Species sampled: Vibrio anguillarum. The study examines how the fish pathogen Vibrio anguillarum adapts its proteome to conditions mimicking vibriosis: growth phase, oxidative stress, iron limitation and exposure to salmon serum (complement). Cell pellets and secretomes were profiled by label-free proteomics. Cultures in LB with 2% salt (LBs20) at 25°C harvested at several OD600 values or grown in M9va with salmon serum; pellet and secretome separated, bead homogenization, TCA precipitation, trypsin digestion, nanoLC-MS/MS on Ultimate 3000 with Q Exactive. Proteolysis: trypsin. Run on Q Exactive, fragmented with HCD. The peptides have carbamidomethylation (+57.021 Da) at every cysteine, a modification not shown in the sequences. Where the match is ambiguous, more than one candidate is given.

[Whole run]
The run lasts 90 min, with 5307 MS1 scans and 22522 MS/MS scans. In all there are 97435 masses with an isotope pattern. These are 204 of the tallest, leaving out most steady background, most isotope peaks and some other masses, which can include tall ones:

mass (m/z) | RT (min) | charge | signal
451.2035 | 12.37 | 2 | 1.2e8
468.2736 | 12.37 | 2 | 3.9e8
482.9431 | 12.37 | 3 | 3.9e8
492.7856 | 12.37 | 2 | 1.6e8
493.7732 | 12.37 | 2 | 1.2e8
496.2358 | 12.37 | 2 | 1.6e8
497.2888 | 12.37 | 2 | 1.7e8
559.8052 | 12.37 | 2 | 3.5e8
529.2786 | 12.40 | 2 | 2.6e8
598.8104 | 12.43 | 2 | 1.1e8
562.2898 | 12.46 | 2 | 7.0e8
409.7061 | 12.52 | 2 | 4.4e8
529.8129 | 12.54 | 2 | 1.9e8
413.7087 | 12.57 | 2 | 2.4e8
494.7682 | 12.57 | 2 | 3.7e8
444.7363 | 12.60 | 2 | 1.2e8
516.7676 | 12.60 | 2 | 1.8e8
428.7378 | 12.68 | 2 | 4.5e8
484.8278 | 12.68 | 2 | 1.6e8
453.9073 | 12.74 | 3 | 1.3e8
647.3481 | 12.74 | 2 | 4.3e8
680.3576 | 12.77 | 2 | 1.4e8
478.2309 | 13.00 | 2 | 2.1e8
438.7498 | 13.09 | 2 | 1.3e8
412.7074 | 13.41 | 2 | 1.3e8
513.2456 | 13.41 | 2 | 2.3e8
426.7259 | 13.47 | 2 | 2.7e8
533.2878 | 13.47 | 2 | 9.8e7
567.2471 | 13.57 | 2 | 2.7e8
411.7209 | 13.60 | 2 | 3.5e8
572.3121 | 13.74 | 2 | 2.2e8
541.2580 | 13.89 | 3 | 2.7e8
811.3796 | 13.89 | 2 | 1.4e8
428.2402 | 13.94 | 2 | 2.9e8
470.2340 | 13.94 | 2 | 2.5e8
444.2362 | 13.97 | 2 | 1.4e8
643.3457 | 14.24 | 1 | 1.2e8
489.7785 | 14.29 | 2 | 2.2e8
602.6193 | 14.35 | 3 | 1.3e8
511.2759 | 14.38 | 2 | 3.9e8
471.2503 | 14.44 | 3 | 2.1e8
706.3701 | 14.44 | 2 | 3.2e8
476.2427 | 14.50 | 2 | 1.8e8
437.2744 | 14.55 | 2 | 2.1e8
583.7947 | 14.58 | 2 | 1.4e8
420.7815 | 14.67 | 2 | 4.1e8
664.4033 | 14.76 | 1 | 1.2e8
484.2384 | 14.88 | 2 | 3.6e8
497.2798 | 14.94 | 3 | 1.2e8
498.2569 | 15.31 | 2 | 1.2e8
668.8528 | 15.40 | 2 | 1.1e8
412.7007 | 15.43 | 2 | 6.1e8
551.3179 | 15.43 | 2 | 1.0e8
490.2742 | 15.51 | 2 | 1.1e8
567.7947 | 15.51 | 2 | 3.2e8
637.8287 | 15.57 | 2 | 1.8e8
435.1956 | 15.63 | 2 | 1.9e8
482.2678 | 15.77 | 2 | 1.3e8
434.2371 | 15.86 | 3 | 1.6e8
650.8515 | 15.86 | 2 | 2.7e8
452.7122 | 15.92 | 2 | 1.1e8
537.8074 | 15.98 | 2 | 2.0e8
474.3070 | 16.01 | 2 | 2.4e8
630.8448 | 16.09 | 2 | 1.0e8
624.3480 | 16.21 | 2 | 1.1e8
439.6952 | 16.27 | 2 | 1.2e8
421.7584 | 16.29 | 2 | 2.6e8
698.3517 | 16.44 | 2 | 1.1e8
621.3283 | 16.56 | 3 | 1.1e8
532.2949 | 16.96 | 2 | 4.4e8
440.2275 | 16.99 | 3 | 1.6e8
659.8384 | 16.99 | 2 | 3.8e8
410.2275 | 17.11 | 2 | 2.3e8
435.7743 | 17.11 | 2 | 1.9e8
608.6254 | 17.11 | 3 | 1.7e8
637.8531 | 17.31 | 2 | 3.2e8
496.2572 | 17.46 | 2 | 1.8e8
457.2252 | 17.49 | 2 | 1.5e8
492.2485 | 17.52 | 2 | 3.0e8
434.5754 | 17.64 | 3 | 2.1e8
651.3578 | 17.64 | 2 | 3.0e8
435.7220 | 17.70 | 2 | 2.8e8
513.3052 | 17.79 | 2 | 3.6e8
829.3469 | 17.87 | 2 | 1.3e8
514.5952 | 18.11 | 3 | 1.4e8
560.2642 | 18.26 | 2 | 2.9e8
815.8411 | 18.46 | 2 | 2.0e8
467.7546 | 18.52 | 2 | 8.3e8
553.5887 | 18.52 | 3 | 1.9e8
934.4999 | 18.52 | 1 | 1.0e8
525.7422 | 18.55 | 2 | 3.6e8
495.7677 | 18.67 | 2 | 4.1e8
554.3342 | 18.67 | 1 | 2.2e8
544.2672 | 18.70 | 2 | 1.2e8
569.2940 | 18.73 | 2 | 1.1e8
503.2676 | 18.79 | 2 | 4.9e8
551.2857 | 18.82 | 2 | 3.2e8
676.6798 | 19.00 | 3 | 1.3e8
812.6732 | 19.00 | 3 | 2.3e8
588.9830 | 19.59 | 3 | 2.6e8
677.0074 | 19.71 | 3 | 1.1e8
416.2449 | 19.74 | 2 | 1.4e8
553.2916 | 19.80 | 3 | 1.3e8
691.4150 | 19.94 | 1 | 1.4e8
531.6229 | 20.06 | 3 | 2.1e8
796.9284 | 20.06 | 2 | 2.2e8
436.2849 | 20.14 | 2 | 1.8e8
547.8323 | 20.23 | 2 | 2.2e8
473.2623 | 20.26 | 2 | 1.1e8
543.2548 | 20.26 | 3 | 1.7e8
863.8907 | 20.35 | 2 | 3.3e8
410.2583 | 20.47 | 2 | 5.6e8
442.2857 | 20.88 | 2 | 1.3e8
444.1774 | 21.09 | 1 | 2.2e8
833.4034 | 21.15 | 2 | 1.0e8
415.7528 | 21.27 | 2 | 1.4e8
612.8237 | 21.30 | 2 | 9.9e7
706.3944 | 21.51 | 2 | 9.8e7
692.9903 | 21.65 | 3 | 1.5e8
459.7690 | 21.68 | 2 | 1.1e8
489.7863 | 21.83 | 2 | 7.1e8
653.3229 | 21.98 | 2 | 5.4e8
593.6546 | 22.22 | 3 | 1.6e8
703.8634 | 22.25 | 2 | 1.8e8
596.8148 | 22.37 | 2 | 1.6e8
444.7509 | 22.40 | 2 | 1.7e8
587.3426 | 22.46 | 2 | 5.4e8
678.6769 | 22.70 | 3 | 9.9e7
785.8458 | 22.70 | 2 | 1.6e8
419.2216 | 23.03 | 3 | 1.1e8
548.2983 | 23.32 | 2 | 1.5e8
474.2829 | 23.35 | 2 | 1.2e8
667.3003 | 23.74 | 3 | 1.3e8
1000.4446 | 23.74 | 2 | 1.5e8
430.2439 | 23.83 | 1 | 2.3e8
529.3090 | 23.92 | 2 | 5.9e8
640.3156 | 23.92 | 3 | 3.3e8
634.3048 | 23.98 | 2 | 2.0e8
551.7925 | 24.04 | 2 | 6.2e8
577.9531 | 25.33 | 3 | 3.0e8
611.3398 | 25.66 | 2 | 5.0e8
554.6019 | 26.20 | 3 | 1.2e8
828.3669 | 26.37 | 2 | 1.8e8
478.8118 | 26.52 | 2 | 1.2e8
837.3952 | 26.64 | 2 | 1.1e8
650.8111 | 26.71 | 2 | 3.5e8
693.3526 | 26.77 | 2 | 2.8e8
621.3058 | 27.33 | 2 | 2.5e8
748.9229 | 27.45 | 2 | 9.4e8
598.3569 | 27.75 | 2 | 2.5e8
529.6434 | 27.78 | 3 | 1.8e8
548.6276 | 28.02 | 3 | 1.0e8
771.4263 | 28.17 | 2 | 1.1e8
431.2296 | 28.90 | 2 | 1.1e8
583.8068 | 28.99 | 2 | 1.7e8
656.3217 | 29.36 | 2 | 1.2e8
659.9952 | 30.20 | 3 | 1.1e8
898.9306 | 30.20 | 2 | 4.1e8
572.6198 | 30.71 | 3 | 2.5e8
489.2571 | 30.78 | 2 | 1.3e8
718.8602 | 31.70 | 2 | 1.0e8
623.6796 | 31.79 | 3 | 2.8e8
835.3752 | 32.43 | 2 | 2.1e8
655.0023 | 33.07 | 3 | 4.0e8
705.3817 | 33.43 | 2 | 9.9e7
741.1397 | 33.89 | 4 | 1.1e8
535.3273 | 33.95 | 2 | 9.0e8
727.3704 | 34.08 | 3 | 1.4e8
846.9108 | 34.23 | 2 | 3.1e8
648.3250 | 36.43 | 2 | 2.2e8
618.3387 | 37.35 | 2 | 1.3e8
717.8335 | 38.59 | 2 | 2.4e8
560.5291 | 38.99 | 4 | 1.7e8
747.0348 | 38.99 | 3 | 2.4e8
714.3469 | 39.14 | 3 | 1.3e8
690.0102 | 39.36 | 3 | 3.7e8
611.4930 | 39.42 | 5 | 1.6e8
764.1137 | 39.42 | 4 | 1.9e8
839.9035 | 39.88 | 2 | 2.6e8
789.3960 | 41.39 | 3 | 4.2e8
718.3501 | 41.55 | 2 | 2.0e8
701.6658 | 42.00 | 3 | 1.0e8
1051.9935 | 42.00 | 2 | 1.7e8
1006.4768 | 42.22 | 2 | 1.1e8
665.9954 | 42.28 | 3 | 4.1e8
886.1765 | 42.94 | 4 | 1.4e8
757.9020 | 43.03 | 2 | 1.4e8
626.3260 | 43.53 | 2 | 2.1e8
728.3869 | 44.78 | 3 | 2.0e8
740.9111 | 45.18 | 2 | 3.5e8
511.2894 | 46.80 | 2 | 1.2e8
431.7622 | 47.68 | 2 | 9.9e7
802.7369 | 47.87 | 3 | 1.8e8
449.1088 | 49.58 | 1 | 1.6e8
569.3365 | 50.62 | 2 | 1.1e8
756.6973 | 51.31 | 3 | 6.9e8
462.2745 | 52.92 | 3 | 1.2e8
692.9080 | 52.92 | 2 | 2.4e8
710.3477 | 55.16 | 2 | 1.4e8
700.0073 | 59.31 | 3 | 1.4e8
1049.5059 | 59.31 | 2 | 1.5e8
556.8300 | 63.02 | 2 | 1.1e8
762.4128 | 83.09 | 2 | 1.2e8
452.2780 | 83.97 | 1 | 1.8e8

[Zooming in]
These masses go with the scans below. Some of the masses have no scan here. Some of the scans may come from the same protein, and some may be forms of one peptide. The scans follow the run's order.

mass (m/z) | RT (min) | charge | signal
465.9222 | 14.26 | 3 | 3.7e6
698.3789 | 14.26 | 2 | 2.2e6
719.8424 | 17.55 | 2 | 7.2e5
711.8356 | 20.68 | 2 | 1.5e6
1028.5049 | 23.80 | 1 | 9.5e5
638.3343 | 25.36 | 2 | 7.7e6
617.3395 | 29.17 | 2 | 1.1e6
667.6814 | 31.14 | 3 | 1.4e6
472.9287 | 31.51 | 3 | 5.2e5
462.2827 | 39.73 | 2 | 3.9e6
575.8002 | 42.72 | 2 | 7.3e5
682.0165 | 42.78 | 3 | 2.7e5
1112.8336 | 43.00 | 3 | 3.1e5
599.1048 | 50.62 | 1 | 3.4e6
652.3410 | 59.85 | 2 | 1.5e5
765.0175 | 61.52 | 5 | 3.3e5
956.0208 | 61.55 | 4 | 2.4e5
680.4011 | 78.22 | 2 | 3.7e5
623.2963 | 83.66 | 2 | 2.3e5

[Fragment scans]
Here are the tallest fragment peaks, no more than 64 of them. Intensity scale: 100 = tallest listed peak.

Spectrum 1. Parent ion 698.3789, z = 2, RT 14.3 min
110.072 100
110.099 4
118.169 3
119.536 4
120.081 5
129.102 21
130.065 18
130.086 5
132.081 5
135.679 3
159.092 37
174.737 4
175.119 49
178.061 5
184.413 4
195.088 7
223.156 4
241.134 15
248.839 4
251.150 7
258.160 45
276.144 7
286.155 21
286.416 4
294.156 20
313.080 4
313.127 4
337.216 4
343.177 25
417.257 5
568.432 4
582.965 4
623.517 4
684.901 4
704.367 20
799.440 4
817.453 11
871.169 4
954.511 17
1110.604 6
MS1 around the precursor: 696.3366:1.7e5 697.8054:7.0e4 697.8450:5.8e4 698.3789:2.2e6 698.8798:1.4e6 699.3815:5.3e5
Peak labels: imm(H) at 110.072 | imm(W) at 159.092 | y1 at 175.119 | internal HL-CO at 223.156 | internal HL at 251.150 | a2 at 258.160 | b2 at 286.155 | internal GVH at 294.156 | b3 at 343.177 | y3 at 417.257 | y6 at 704.367 | y7-H2O at 799.440 | y7 at 817.453 | y8 at 954.511 | y10 at 1110.604
Putative peptide: WVGVHLSAENKR - near certain

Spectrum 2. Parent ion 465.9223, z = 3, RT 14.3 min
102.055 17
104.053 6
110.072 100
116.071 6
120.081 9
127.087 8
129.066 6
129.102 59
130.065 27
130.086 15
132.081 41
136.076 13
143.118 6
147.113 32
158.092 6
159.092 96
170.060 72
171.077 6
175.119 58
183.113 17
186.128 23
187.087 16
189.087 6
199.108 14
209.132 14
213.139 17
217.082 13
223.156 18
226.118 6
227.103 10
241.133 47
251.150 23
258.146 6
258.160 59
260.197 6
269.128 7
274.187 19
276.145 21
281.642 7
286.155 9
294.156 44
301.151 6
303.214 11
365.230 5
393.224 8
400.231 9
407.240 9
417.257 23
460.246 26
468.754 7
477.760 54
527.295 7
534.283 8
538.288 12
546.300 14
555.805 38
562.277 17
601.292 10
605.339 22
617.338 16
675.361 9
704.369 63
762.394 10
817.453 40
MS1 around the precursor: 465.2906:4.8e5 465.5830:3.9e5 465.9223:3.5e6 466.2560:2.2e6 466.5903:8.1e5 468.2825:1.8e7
The same neutral mass as scan 1, in a different charge state and at about the same time. Shared peaks include that scan's b2, y1, y3, y6 and y7.
Peak labels: imm(E) at 102.055 | imm(H) at 110.072 | y1-NH3 at 158.092 | imm(W) at 159.092 | y1 at 175.119 | y3++ at 209.132 | internal HL-CO at 223.156 | internal HL at 251.150 | a2 at 258.160 | b2 at 286.155 | internal GVH at 294.156 | y2 at 303.214 | internal VGVH at 393.224 | y3-NH3 at 400.231 | internal GVHL at 407.240 | y3 at 417.257 | precursor-NH3+++ at 460.246 | y8-H2O++ at 468.754 | y8++ at 477.760 | y9++ at 527.295 | y4 at 546.300 | y10++ at 555.805 | y11++ at 605.339 | y5 at 617.338 | y6 at 704.369 | y7 at 817.453
Putative peptide: WVGVHLSAENKR - near certain

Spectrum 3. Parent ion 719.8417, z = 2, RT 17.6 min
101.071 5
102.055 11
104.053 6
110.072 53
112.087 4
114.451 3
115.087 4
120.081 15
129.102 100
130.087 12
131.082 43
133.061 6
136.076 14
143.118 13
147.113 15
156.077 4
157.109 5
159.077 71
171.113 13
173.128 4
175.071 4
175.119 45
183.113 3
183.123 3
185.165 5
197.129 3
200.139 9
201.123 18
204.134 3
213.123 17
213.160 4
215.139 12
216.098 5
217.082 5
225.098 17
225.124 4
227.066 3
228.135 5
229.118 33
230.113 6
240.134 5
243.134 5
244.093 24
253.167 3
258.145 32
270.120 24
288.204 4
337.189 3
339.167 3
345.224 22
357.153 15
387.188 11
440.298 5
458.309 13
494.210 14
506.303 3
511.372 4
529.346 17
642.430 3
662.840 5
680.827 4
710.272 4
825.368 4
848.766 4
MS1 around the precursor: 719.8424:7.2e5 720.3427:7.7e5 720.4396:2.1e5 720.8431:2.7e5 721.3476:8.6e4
Peak labels: imm(E) at 102.055 | imm(M) at 104.053 | imm(H) at 110.072 | a2 at 131.082 | y1 at 133.061 | b2 at 159.077 | b3-H2O at 240.134 | b3 at 258.145 | y2 at 270.120 | y3 at 357.153 | b4 at 387.188 | y4 at 494.210 | y7 at 825.368
Putative peptide: SAVELNSMLHSHN - near certain

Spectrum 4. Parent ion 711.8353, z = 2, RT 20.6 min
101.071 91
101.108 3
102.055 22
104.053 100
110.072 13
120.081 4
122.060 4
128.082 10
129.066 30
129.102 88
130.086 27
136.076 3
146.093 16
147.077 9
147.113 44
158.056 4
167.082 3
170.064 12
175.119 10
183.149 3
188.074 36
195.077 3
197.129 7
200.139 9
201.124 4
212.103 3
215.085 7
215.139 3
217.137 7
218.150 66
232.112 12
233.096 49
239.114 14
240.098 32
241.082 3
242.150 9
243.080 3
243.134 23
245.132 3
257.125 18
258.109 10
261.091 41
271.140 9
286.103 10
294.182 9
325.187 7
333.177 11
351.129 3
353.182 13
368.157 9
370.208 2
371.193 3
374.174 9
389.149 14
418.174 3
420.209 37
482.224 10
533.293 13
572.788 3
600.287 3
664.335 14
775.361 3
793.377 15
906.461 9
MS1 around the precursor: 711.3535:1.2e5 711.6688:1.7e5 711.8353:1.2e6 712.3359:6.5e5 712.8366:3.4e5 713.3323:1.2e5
Peak labels: imm(Q) at 101.071 | imm(K) at 101.108 | imm(E) at 102.055 | imm(M) at 104.053 | y1-H2O at 129.102 | y1-NH3 at 130.086 | y1 at 147.113 | y2-H2O at 200.139 | y2-NH3 at 201.124 | internal LE-CO at 215.139 | internal MI-CO at 217.137 | y2 at 218.150 | a2 at 233.096 | internal EQ-H2O at 240.098 | internal QL at 242.150 | b2-H2O at 243.080 | internal LE at 243.134 | internal MI at 245.132 | internal QQ at 257.125 | internal EQ at 258.109 | b2 at 261.091 | y3 at 333.177 | internal QLE-H2O at 353.182 | internal QQL at 370.208 | internal QLE at 371.193 | internal LEM at 374.174 | b3 at 389.149 | y4 at 420.209 | y5 at 533.293 | y10-H2O++ at 572.788 | y6 at 664.335 | y7-H2O at 775.361 | y7 at 793.377 | y8 at 906.461
Putative peptide: MEQQLEMISDAK - near certain

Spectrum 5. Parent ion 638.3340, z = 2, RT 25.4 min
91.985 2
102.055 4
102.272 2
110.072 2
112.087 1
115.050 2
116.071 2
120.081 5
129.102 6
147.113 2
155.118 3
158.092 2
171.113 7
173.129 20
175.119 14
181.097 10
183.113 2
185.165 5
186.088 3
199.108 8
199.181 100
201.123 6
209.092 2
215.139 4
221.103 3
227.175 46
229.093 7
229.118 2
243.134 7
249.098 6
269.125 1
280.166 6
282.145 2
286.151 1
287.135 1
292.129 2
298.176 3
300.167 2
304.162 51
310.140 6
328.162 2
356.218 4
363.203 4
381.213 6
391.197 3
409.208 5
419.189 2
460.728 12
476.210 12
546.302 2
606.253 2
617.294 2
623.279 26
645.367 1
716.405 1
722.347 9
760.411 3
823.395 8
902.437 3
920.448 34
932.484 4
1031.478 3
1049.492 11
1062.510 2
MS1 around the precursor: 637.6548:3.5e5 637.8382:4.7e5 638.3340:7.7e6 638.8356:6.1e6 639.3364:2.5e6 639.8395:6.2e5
Peak labels: imm(E) at 102.055 | imm(R-NH3) at 112.087 | imm(F) at 120.081 | y1-NH3 at 158.092 | internal PT-CO at 171.113 | internal TV-CO at 173.129 | y1 at 175.119 | internal PT-H2O at 181.097 | internal TV-H2O at 183.113 | internal PT at 199.108 | a2 at 199.181 | internal TV at 201.123 | internal IE-CO at 215.139 | b2 at 227.175 | internal IE at 243.134 | internal PTV-H2O at 280.166 | y2-H2O at 286.151 | y2-NH3 at 287.135 | internal PTV at 298.176 | y2 at 304.162 | b3 at 356.218 | y3 at 419.189 | y8++ at 460.728 | y4 at 476.210 | y5-NH3 at 606.253 | internal PTVFGD at 617.294 | y5 at 623.279 | y6 at 722.347 | y7 at 823.395 | y8-H2O at 902.437 | y8 at 920.448 | y9-H2O at 1031.478 | y9 at 1049.492
Putative peptide: IIEPTVFGDER - near certain

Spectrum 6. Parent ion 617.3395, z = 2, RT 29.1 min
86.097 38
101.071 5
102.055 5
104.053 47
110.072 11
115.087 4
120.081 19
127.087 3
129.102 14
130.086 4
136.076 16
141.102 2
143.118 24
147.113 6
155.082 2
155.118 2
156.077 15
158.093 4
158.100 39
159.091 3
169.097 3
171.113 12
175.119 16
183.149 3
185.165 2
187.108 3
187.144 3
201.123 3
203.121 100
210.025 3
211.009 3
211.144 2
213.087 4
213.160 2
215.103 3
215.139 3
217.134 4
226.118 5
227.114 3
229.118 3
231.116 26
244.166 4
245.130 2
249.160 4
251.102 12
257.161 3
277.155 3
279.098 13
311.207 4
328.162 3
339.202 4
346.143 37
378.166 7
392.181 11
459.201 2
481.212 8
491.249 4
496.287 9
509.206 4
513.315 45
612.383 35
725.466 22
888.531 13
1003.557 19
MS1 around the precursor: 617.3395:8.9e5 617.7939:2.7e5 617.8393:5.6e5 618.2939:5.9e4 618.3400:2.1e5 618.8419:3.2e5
Peak labels: imm(L/I) at 86.097 | imm(M) at 104.053 | imm(Y) at 136.076 | internal PA-CO at 141.102 | internal GI-CO at 143.118 | y1-NH3 at 158.093 | internal PA at 169.097 | internal GI at 171.113 | y1 at 175.119 | internal IV-CO at 185.165 | internal VD-CO at 187.108 | a2 at 203.121 | internal IV at 213.160 | internal VD at 215.103 | internal PAG at 226.118 | b2 at 231.116 | internal YI-CO at 249.160 | internal DY-CO at 251.102 | y5++ at 257.161 | internal YI at 277.155 | internal DY at 279.098 | internal PAGI at 339.202 | b3 at 346.143 | internal VDY at 378.166 | internal DYI at 392.181 | a4 at 481.212 | internal VDYI at 491.249 | y5-NH3 at 496.287 | b4 at 509.206 | y5 at 513.315 | y6 at 612.383 | y7 at 725.466 | y8 at 888.531 | y9 at 1003.557
Putative peptide: MVDYIVPAGIR - near certain

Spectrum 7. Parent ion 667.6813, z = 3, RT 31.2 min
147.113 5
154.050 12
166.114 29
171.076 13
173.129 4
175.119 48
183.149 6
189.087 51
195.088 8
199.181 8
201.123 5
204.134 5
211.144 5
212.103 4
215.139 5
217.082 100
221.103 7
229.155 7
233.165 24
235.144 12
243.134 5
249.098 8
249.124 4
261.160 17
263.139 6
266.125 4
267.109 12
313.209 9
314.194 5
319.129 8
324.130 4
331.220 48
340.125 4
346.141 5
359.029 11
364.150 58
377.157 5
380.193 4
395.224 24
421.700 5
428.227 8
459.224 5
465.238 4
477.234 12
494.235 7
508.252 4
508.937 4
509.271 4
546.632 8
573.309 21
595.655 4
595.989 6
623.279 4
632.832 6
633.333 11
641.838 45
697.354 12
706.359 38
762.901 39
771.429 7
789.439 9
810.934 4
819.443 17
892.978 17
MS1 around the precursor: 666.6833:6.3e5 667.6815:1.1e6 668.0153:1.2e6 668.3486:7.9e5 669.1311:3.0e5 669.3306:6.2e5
Peak labels: y2++ at 166.114 | y1 at 175.119 | a2 at 189.087 | internal HG at 195.088 | internal LE-CO at 215.139 | b2 at 217.082 | internal FL-CO at 233.165 | internal LE at 243.134 | internal EH-H2O at 249.098 | internal FL at 261.160 | internal HGA at 266.125 | internal EH at 267.109 | y2-H2O at 313.209 | y2-NH3 at 314.194 | internal EHG at 324.130 | y2 at 331.220 | b3-H2O at 346.141 | b3 at 364.150 | internal LEH at 380.193 | y6++ at 395.224 | b4-H2O at 459.224 | b4 at 477.234 | y14+++ at 546.632 | y10++ at 573.309 | y15+++ at 595.655 | y15+++ 13C at 595.989 | y11-H2O++ at 632.832 | y11++ at 641.838 | y12-H2O++ at 697.354 | y12++ at 706.359 | y13++ at 762.901 | y6-H2O at 771.429 | y6 at 789.439 | y14-NH3++ at 810.934 | y14++ at 819.443 | y15++ at 892.978
Putative peptide: SEFLLEHGAIDMIVDRR - long shot; SEFLIEHGAIDMIVDRR - long shot; SEFLLEHGALDMIVDRR - long shot

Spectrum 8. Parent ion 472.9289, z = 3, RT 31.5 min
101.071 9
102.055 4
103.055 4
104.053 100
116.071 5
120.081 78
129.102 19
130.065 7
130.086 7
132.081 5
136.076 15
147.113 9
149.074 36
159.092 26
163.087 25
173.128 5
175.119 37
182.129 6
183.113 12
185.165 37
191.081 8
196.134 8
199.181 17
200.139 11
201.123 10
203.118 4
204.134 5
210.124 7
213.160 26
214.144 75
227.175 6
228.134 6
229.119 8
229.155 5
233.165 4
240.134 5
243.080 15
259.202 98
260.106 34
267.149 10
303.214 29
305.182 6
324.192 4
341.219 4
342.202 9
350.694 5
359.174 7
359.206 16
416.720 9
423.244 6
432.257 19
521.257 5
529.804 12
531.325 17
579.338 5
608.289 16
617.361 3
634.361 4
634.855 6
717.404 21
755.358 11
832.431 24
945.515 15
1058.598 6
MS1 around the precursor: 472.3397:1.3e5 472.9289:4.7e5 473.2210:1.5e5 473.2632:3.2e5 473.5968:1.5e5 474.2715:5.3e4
Peak labels: imm(Q) at 101.071 | imm(E) at 102.055 | imm(M) at 104.053 | imm(W) at 159.092 | y1 at 175.119 | b2-NH3 at 243.080 | b2 at 260.106 | y2 at 303.214 | internal QVL at 341.219 | internal LLD at 342.202 | y5-NH3++ at 350.694 | b3 at 359.174 | y5++ at 359.206 | y6++ at 416.720 | y3 at 432.257 | y8++ at 529.804 | y4 at 531.325 | y9++ at 579.338 | y10-H2O++ at 634.361 | y10-NH3++ at 634.855 | y5 at 717.404 | y6 at 832.431 | y7 at 945.515 | y8 at 1058.598
Putative peptide: MQVLLDWVEKR - near certain

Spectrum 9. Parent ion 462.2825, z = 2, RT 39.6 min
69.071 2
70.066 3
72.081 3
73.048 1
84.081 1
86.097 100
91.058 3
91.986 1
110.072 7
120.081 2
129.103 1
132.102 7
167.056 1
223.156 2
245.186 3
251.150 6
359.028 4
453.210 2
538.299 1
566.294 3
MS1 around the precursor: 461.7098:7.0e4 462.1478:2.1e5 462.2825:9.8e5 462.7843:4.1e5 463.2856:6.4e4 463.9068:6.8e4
Peak labels: imm(L/I) at 86.097 | imm(H) at 110.072 | y1 at 132.102 | a2 at 223.156 | y2 at 245.186 | b2 at 251.150 | b4 at 453.210 | a5 at 538.299 | b5 at 566.294
Putative peptide: HLSDIILL - near certain

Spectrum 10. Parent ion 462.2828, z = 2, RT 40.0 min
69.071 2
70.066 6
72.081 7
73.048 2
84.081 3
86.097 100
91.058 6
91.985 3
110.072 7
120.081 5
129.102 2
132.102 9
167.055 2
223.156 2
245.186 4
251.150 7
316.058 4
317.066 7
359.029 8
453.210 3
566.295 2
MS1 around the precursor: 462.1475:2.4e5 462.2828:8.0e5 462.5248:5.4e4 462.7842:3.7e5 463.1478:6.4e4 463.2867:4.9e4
Same precursor as scan 9 and at about the same time. Recurring here: that scan's b2, b4, b5, y1 and y2.
Peak labels: imm(L/I) at 86.097 | imm(H) at 110.072 | y1 at 132.102 | a2 at 223.156 | y2 at 245.186 | b2 at 251.150 | b4 at 453.210 | b5 at 566.295
Putative peptide: HLSDIILL - near certain

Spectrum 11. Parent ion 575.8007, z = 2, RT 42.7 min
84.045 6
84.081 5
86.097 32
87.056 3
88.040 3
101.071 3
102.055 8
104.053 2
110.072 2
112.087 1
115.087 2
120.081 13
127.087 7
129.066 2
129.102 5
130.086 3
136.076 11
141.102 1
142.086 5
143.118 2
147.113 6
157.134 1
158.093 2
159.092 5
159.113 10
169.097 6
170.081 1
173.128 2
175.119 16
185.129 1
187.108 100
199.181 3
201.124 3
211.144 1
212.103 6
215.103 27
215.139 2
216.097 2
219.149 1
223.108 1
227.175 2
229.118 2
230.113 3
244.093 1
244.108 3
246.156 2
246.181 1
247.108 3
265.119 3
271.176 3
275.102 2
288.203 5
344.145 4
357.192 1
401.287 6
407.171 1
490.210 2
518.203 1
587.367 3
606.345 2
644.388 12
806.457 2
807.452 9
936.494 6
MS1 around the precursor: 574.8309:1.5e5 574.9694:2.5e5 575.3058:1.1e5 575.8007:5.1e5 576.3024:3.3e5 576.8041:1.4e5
Peak labels: imm(E-H2O) at 84.045 | imm(L/I) at 86.097 | a1 at 88.040 | imm(E) at 102.055 | imm(R-NH3) at 112.087 | imm(Y) at 136.076 | y1-NH3 at 158.093 | imm(W) at 159.092 | y1 at 175.119 | a2 at 187.108 | internal LL-CO at 199.181 | internal VE-CO at 201.124 | b2 at 215.103 | internal LL at 227.175 | internal VE at 229.118 | internal GW at 244.108 | y2-NH3 at 271.176 | y2 at 288.203 | b3 at 344.145 | internal GWL at 357.192 | y3 at 401.287 | internal YGW at 407.171 | y4 at 587.367 | y5 at 644.388 | y6 at 807.452 | y7 at 936.494
Putative peptide: DVEYGWLLR - near certain

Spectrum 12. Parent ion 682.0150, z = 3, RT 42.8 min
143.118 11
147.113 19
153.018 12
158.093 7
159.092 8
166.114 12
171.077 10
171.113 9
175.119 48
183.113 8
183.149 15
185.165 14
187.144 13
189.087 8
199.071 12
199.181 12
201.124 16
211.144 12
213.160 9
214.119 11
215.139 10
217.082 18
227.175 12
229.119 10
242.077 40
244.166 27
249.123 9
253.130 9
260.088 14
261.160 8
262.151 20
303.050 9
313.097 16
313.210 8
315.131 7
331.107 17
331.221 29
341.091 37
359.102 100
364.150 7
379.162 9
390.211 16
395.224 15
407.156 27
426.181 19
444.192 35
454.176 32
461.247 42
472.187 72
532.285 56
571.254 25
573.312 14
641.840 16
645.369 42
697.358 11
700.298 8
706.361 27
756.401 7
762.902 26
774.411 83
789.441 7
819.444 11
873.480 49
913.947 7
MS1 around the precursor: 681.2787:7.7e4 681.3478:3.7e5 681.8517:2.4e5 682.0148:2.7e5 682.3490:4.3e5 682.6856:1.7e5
Peak labels: y1-NH3 at 158.093 | y2++ at 166.114 | y1 at 175.119 | b2-H2O at 242.077 | b2 at 260.088 | y2-H2O at 313.210 | y2 at 331.221 | a3 at 379.162 | y6++ at 395.224 | b3 at 407.156 | y10++ at 573.312 | y11++ at 641.840 | y12-H2O++ at 697.358 | y12++ at 706.361 | y13++ at 762.902 | y6 at 789.441 | y14++ at 819.444
Putative peptide: [+43.0058]-SEFLLEHGAIDMIVDRR - long shot; [+43.0058]-SEFLIEHGAIDMIVDRR - long shot; [+43.0058]-SEFLLEHGALDMIVDRR - long shot

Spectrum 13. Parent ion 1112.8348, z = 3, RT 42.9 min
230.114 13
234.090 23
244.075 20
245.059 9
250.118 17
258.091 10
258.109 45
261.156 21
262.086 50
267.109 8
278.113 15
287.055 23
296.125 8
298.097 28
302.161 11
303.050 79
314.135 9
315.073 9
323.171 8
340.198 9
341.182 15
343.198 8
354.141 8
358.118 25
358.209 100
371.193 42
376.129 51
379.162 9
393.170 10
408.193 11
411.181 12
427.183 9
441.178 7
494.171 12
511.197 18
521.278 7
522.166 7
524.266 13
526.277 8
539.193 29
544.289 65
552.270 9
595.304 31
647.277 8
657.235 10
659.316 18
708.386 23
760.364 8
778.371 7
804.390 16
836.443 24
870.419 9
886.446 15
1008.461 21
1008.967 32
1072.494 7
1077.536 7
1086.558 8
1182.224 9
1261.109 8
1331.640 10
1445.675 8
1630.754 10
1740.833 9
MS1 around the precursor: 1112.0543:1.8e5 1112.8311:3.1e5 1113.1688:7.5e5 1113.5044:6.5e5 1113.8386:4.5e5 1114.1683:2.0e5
Peak labels: a2 at 234.090 | b2-H2O at 244.075 | y2 at 261.156 | b2 at 262.086 | y3-H2O at 340.198 | y3-NH3 at 341.182 | b3-H2O at 358.118 | y3 at 358.209 | b3 at 376.129 | internal TNY at 379.162 | internal PEAE at 427.183 | internal NYY at 441.178 | a4 at 511.197 | b4-NH3 at 522.166 | y4-H2O at 526.277 | b4 at 539.193 | y4 at 544.289 | y5 at 659.316 | y7 at 886.446 | y9 at 1086.558 | y21++ at 1261.109 | y13 at 1630.754
Putative peptide: CTNYYNPEAEHTLLWNDESINIDWPNK - very likely

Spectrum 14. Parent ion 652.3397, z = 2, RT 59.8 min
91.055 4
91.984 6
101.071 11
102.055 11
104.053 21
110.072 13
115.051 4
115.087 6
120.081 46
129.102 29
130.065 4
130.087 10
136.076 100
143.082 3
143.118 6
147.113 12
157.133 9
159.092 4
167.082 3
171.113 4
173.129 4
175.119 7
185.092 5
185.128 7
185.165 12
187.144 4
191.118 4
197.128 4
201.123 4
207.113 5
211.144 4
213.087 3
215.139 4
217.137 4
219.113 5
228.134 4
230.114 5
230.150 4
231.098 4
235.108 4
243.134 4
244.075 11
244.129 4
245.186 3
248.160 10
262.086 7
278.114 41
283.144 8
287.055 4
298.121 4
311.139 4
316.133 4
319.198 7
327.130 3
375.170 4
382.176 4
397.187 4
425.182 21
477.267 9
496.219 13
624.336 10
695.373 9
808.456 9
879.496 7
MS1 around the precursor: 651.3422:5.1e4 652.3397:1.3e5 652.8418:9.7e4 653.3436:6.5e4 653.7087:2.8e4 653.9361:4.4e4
Peak labels: b1 at 115.051 | imm(F) at 120.081 | y1-H2O at 129.102 | y1-NH3 at 130.087 | imm(Y) at 136.076 | y1 at 147.113 | internal AL-CO at 157.133 | internal AL at 185.128 | internal FA-CO at 191.118 | internal FA at 219.113 | internal GTA at 230.114 | y2-H2O at 230.150 | y2 at 248.160 | b2 at 278.114 | internal YF-CO at 283.144 | internal YF at 311.139 | y3 at 319.198 | internal YFA at 382.176 | a3 at 397.187 | b3 at 425.182 | y5 at 477.267 | b4 at 496.219 | y6 at 624.336 | y7 at 695.373 | y8 at 808.456 | y9 at 879.496
Putative peptide: [+43.0058]-AYFALAFGTATK - very likely

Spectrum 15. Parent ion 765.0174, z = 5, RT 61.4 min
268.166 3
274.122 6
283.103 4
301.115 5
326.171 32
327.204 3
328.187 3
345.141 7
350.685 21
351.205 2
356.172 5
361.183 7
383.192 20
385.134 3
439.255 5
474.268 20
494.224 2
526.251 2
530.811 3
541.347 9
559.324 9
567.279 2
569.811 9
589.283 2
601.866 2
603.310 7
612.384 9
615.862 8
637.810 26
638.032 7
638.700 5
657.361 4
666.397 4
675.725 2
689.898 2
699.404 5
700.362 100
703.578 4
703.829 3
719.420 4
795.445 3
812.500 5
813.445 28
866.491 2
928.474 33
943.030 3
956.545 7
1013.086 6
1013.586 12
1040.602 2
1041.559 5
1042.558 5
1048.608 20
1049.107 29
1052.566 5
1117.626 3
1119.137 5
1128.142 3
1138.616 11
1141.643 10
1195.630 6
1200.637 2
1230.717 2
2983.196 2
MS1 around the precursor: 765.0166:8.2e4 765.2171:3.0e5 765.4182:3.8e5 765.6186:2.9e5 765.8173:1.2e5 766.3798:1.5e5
Peak labels: internal GPI at 268.166 | internal NEG-H2O at 283.103 | internal NEG at 301.115 | internal PID at 326.171 | internal VLD at 328.187 | internal TNE at 345.141 | y6++ at 350.685 | y3 at 361.183 | internal GPID at 383.192 | internal PIDL at 439.255 | y4 at 474.268 | internal PELAD at 526.251 | b10++ at 530.811 | b11++ at 559.324 | y10++ at 569.811 | y5 at 603.310 | b12++ at 615.862 | b18+++ at 638.032 | b19+++ at 675.725 | b20+++ at 699.404 | y6 at 700.362 | y7 at 813.445 | y8 at 928.474 | b18++ at 956.545 | b19++ at 1013.086 | b19++ 13C at 1013.586 | y9 at 1041.559 | y9 13C at 1042.558 | b20++ at 1048.608 | b20++ 13C at 1049.107 | b11 at 1117.626 | y10 at 1138.616 | b21++ at 1141.643 | y11 at 1195.630 | b12 at 1230.717
Putative peptide: LVKPHGTVLDGIFGLLHNIAWTNEGPIDLPELADR - very likely

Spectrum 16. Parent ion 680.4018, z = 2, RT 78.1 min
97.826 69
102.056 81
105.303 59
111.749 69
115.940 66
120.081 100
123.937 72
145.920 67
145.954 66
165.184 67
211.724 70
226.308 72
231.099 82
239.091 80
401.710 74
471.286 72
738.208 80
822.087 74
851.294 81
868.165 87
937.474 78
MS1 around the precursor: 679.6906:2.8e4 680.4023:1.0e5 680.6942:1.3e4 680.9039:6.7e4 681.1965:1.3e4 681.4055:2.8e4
Peak labels: -
Putative peptide: none found

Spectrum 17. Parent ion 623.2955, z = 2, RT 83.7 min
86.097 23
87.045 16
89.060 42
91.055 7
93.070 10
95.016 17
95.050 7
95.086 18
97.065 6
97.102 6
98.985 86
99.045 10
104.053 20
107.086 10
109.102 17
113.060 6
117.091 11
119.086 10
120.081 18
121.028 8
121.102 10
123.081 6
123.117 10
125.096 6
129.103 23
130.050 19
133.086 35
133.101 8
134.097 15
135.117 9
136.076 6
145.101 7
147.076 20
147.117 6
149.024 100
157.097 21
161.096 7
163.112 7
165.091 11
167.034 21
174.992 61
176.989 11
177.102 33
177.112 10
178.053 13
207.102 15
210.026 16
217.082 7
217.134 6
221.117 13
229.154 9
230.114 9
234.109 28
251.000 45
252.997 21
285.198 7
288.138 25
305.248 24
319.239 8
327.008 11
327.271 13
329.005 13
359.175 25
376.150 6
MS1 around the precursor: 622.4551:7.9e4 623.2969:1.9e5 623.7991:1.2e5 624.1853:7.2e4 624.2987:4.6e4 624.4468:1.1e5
Peak labels: -
Putative peptide: none found

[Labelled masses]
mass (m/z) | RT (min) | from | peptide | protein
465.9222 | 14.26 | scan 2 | WVGVHLSAENKR | rfbC
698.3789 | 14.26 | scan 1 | WVGVHLSAENKR | rfbC
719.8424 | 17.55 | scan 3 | SAVELNSMLHSHN | dapD
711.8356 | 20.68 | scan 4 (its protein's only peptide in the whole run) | MEQQLEMISDAK | DUF2960 domain-containing protein (A0A1Y0NY85) (rests on one peptide)
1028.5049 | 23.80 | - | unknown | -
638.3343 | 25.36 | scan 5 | IIEPTVFGDER | rfbC
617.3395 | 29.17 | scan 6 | MVDYIVPAGIR | dapD
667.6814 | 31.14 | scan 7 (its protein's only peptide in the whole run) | SEFLLEHGAIDMIVDRR (I or L uncertain) | accD (rests on one peptide)
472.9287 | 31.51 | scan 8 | MQVLLDWVEKR | Cytochrome b (A0ABR9Z2D0)
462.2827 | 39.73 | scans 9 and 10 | HLSDIILL | rfbC
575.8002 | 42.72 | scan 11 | DVEYGWLLR | Cytochrome b (A0ABR9Z2D0)
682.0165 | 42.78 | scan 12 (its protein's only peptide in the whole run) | [+43.0058]-SEFLLEHGAIDMIVDRR (I or L uncertain) | accD (rests on one peptide)
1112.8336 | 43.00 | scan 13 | CTNYYNPEAEHTLLWNDESINIDWPNK | rfbC
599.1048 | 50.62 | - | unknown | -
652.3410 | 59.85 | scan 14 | [+43.0058]-AYFALAFGTATK | dapD
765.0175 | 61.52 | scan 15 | LVKPHGTVLDGIFGLLHNIAWTNEGPIDLPELADR | dapD
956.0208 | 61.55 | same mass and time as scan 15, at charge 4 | LVKPHGTVLDGIFGLLHNIAWTNEGPIDLPELADR | dapD
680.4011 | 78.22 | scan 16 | unknown | -
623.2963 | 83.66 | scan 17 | unknown | -

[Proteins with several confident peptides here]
- Scans 1, 2, 5, 9, 10 and 13: 4 peptides of dTDP-4-dehydrorhamnose 3,5-epimerase (rfbC, A0AAW4AVN1). These scans cover residues 13-23, 98-109, 134-160 and 174-181 of its 181 residues.
- Scans 3, 6, 14 and 15: 4 peptides of 2,3,4,5-tetrahydropyridine-2,6-dicarboxylate N-succinyltransferase (dapD, A0ABD4QSK1). These scans cover residues 2-13, 116-150, 172-182 and 331-343 of its 343 residues.
- Scans 8 and 11: 2 peptides of Cytochrome b (EAY46_05925, A0ABR9Z2D0). These scans cover residues 1-11 and 76-84 of its 421 residues.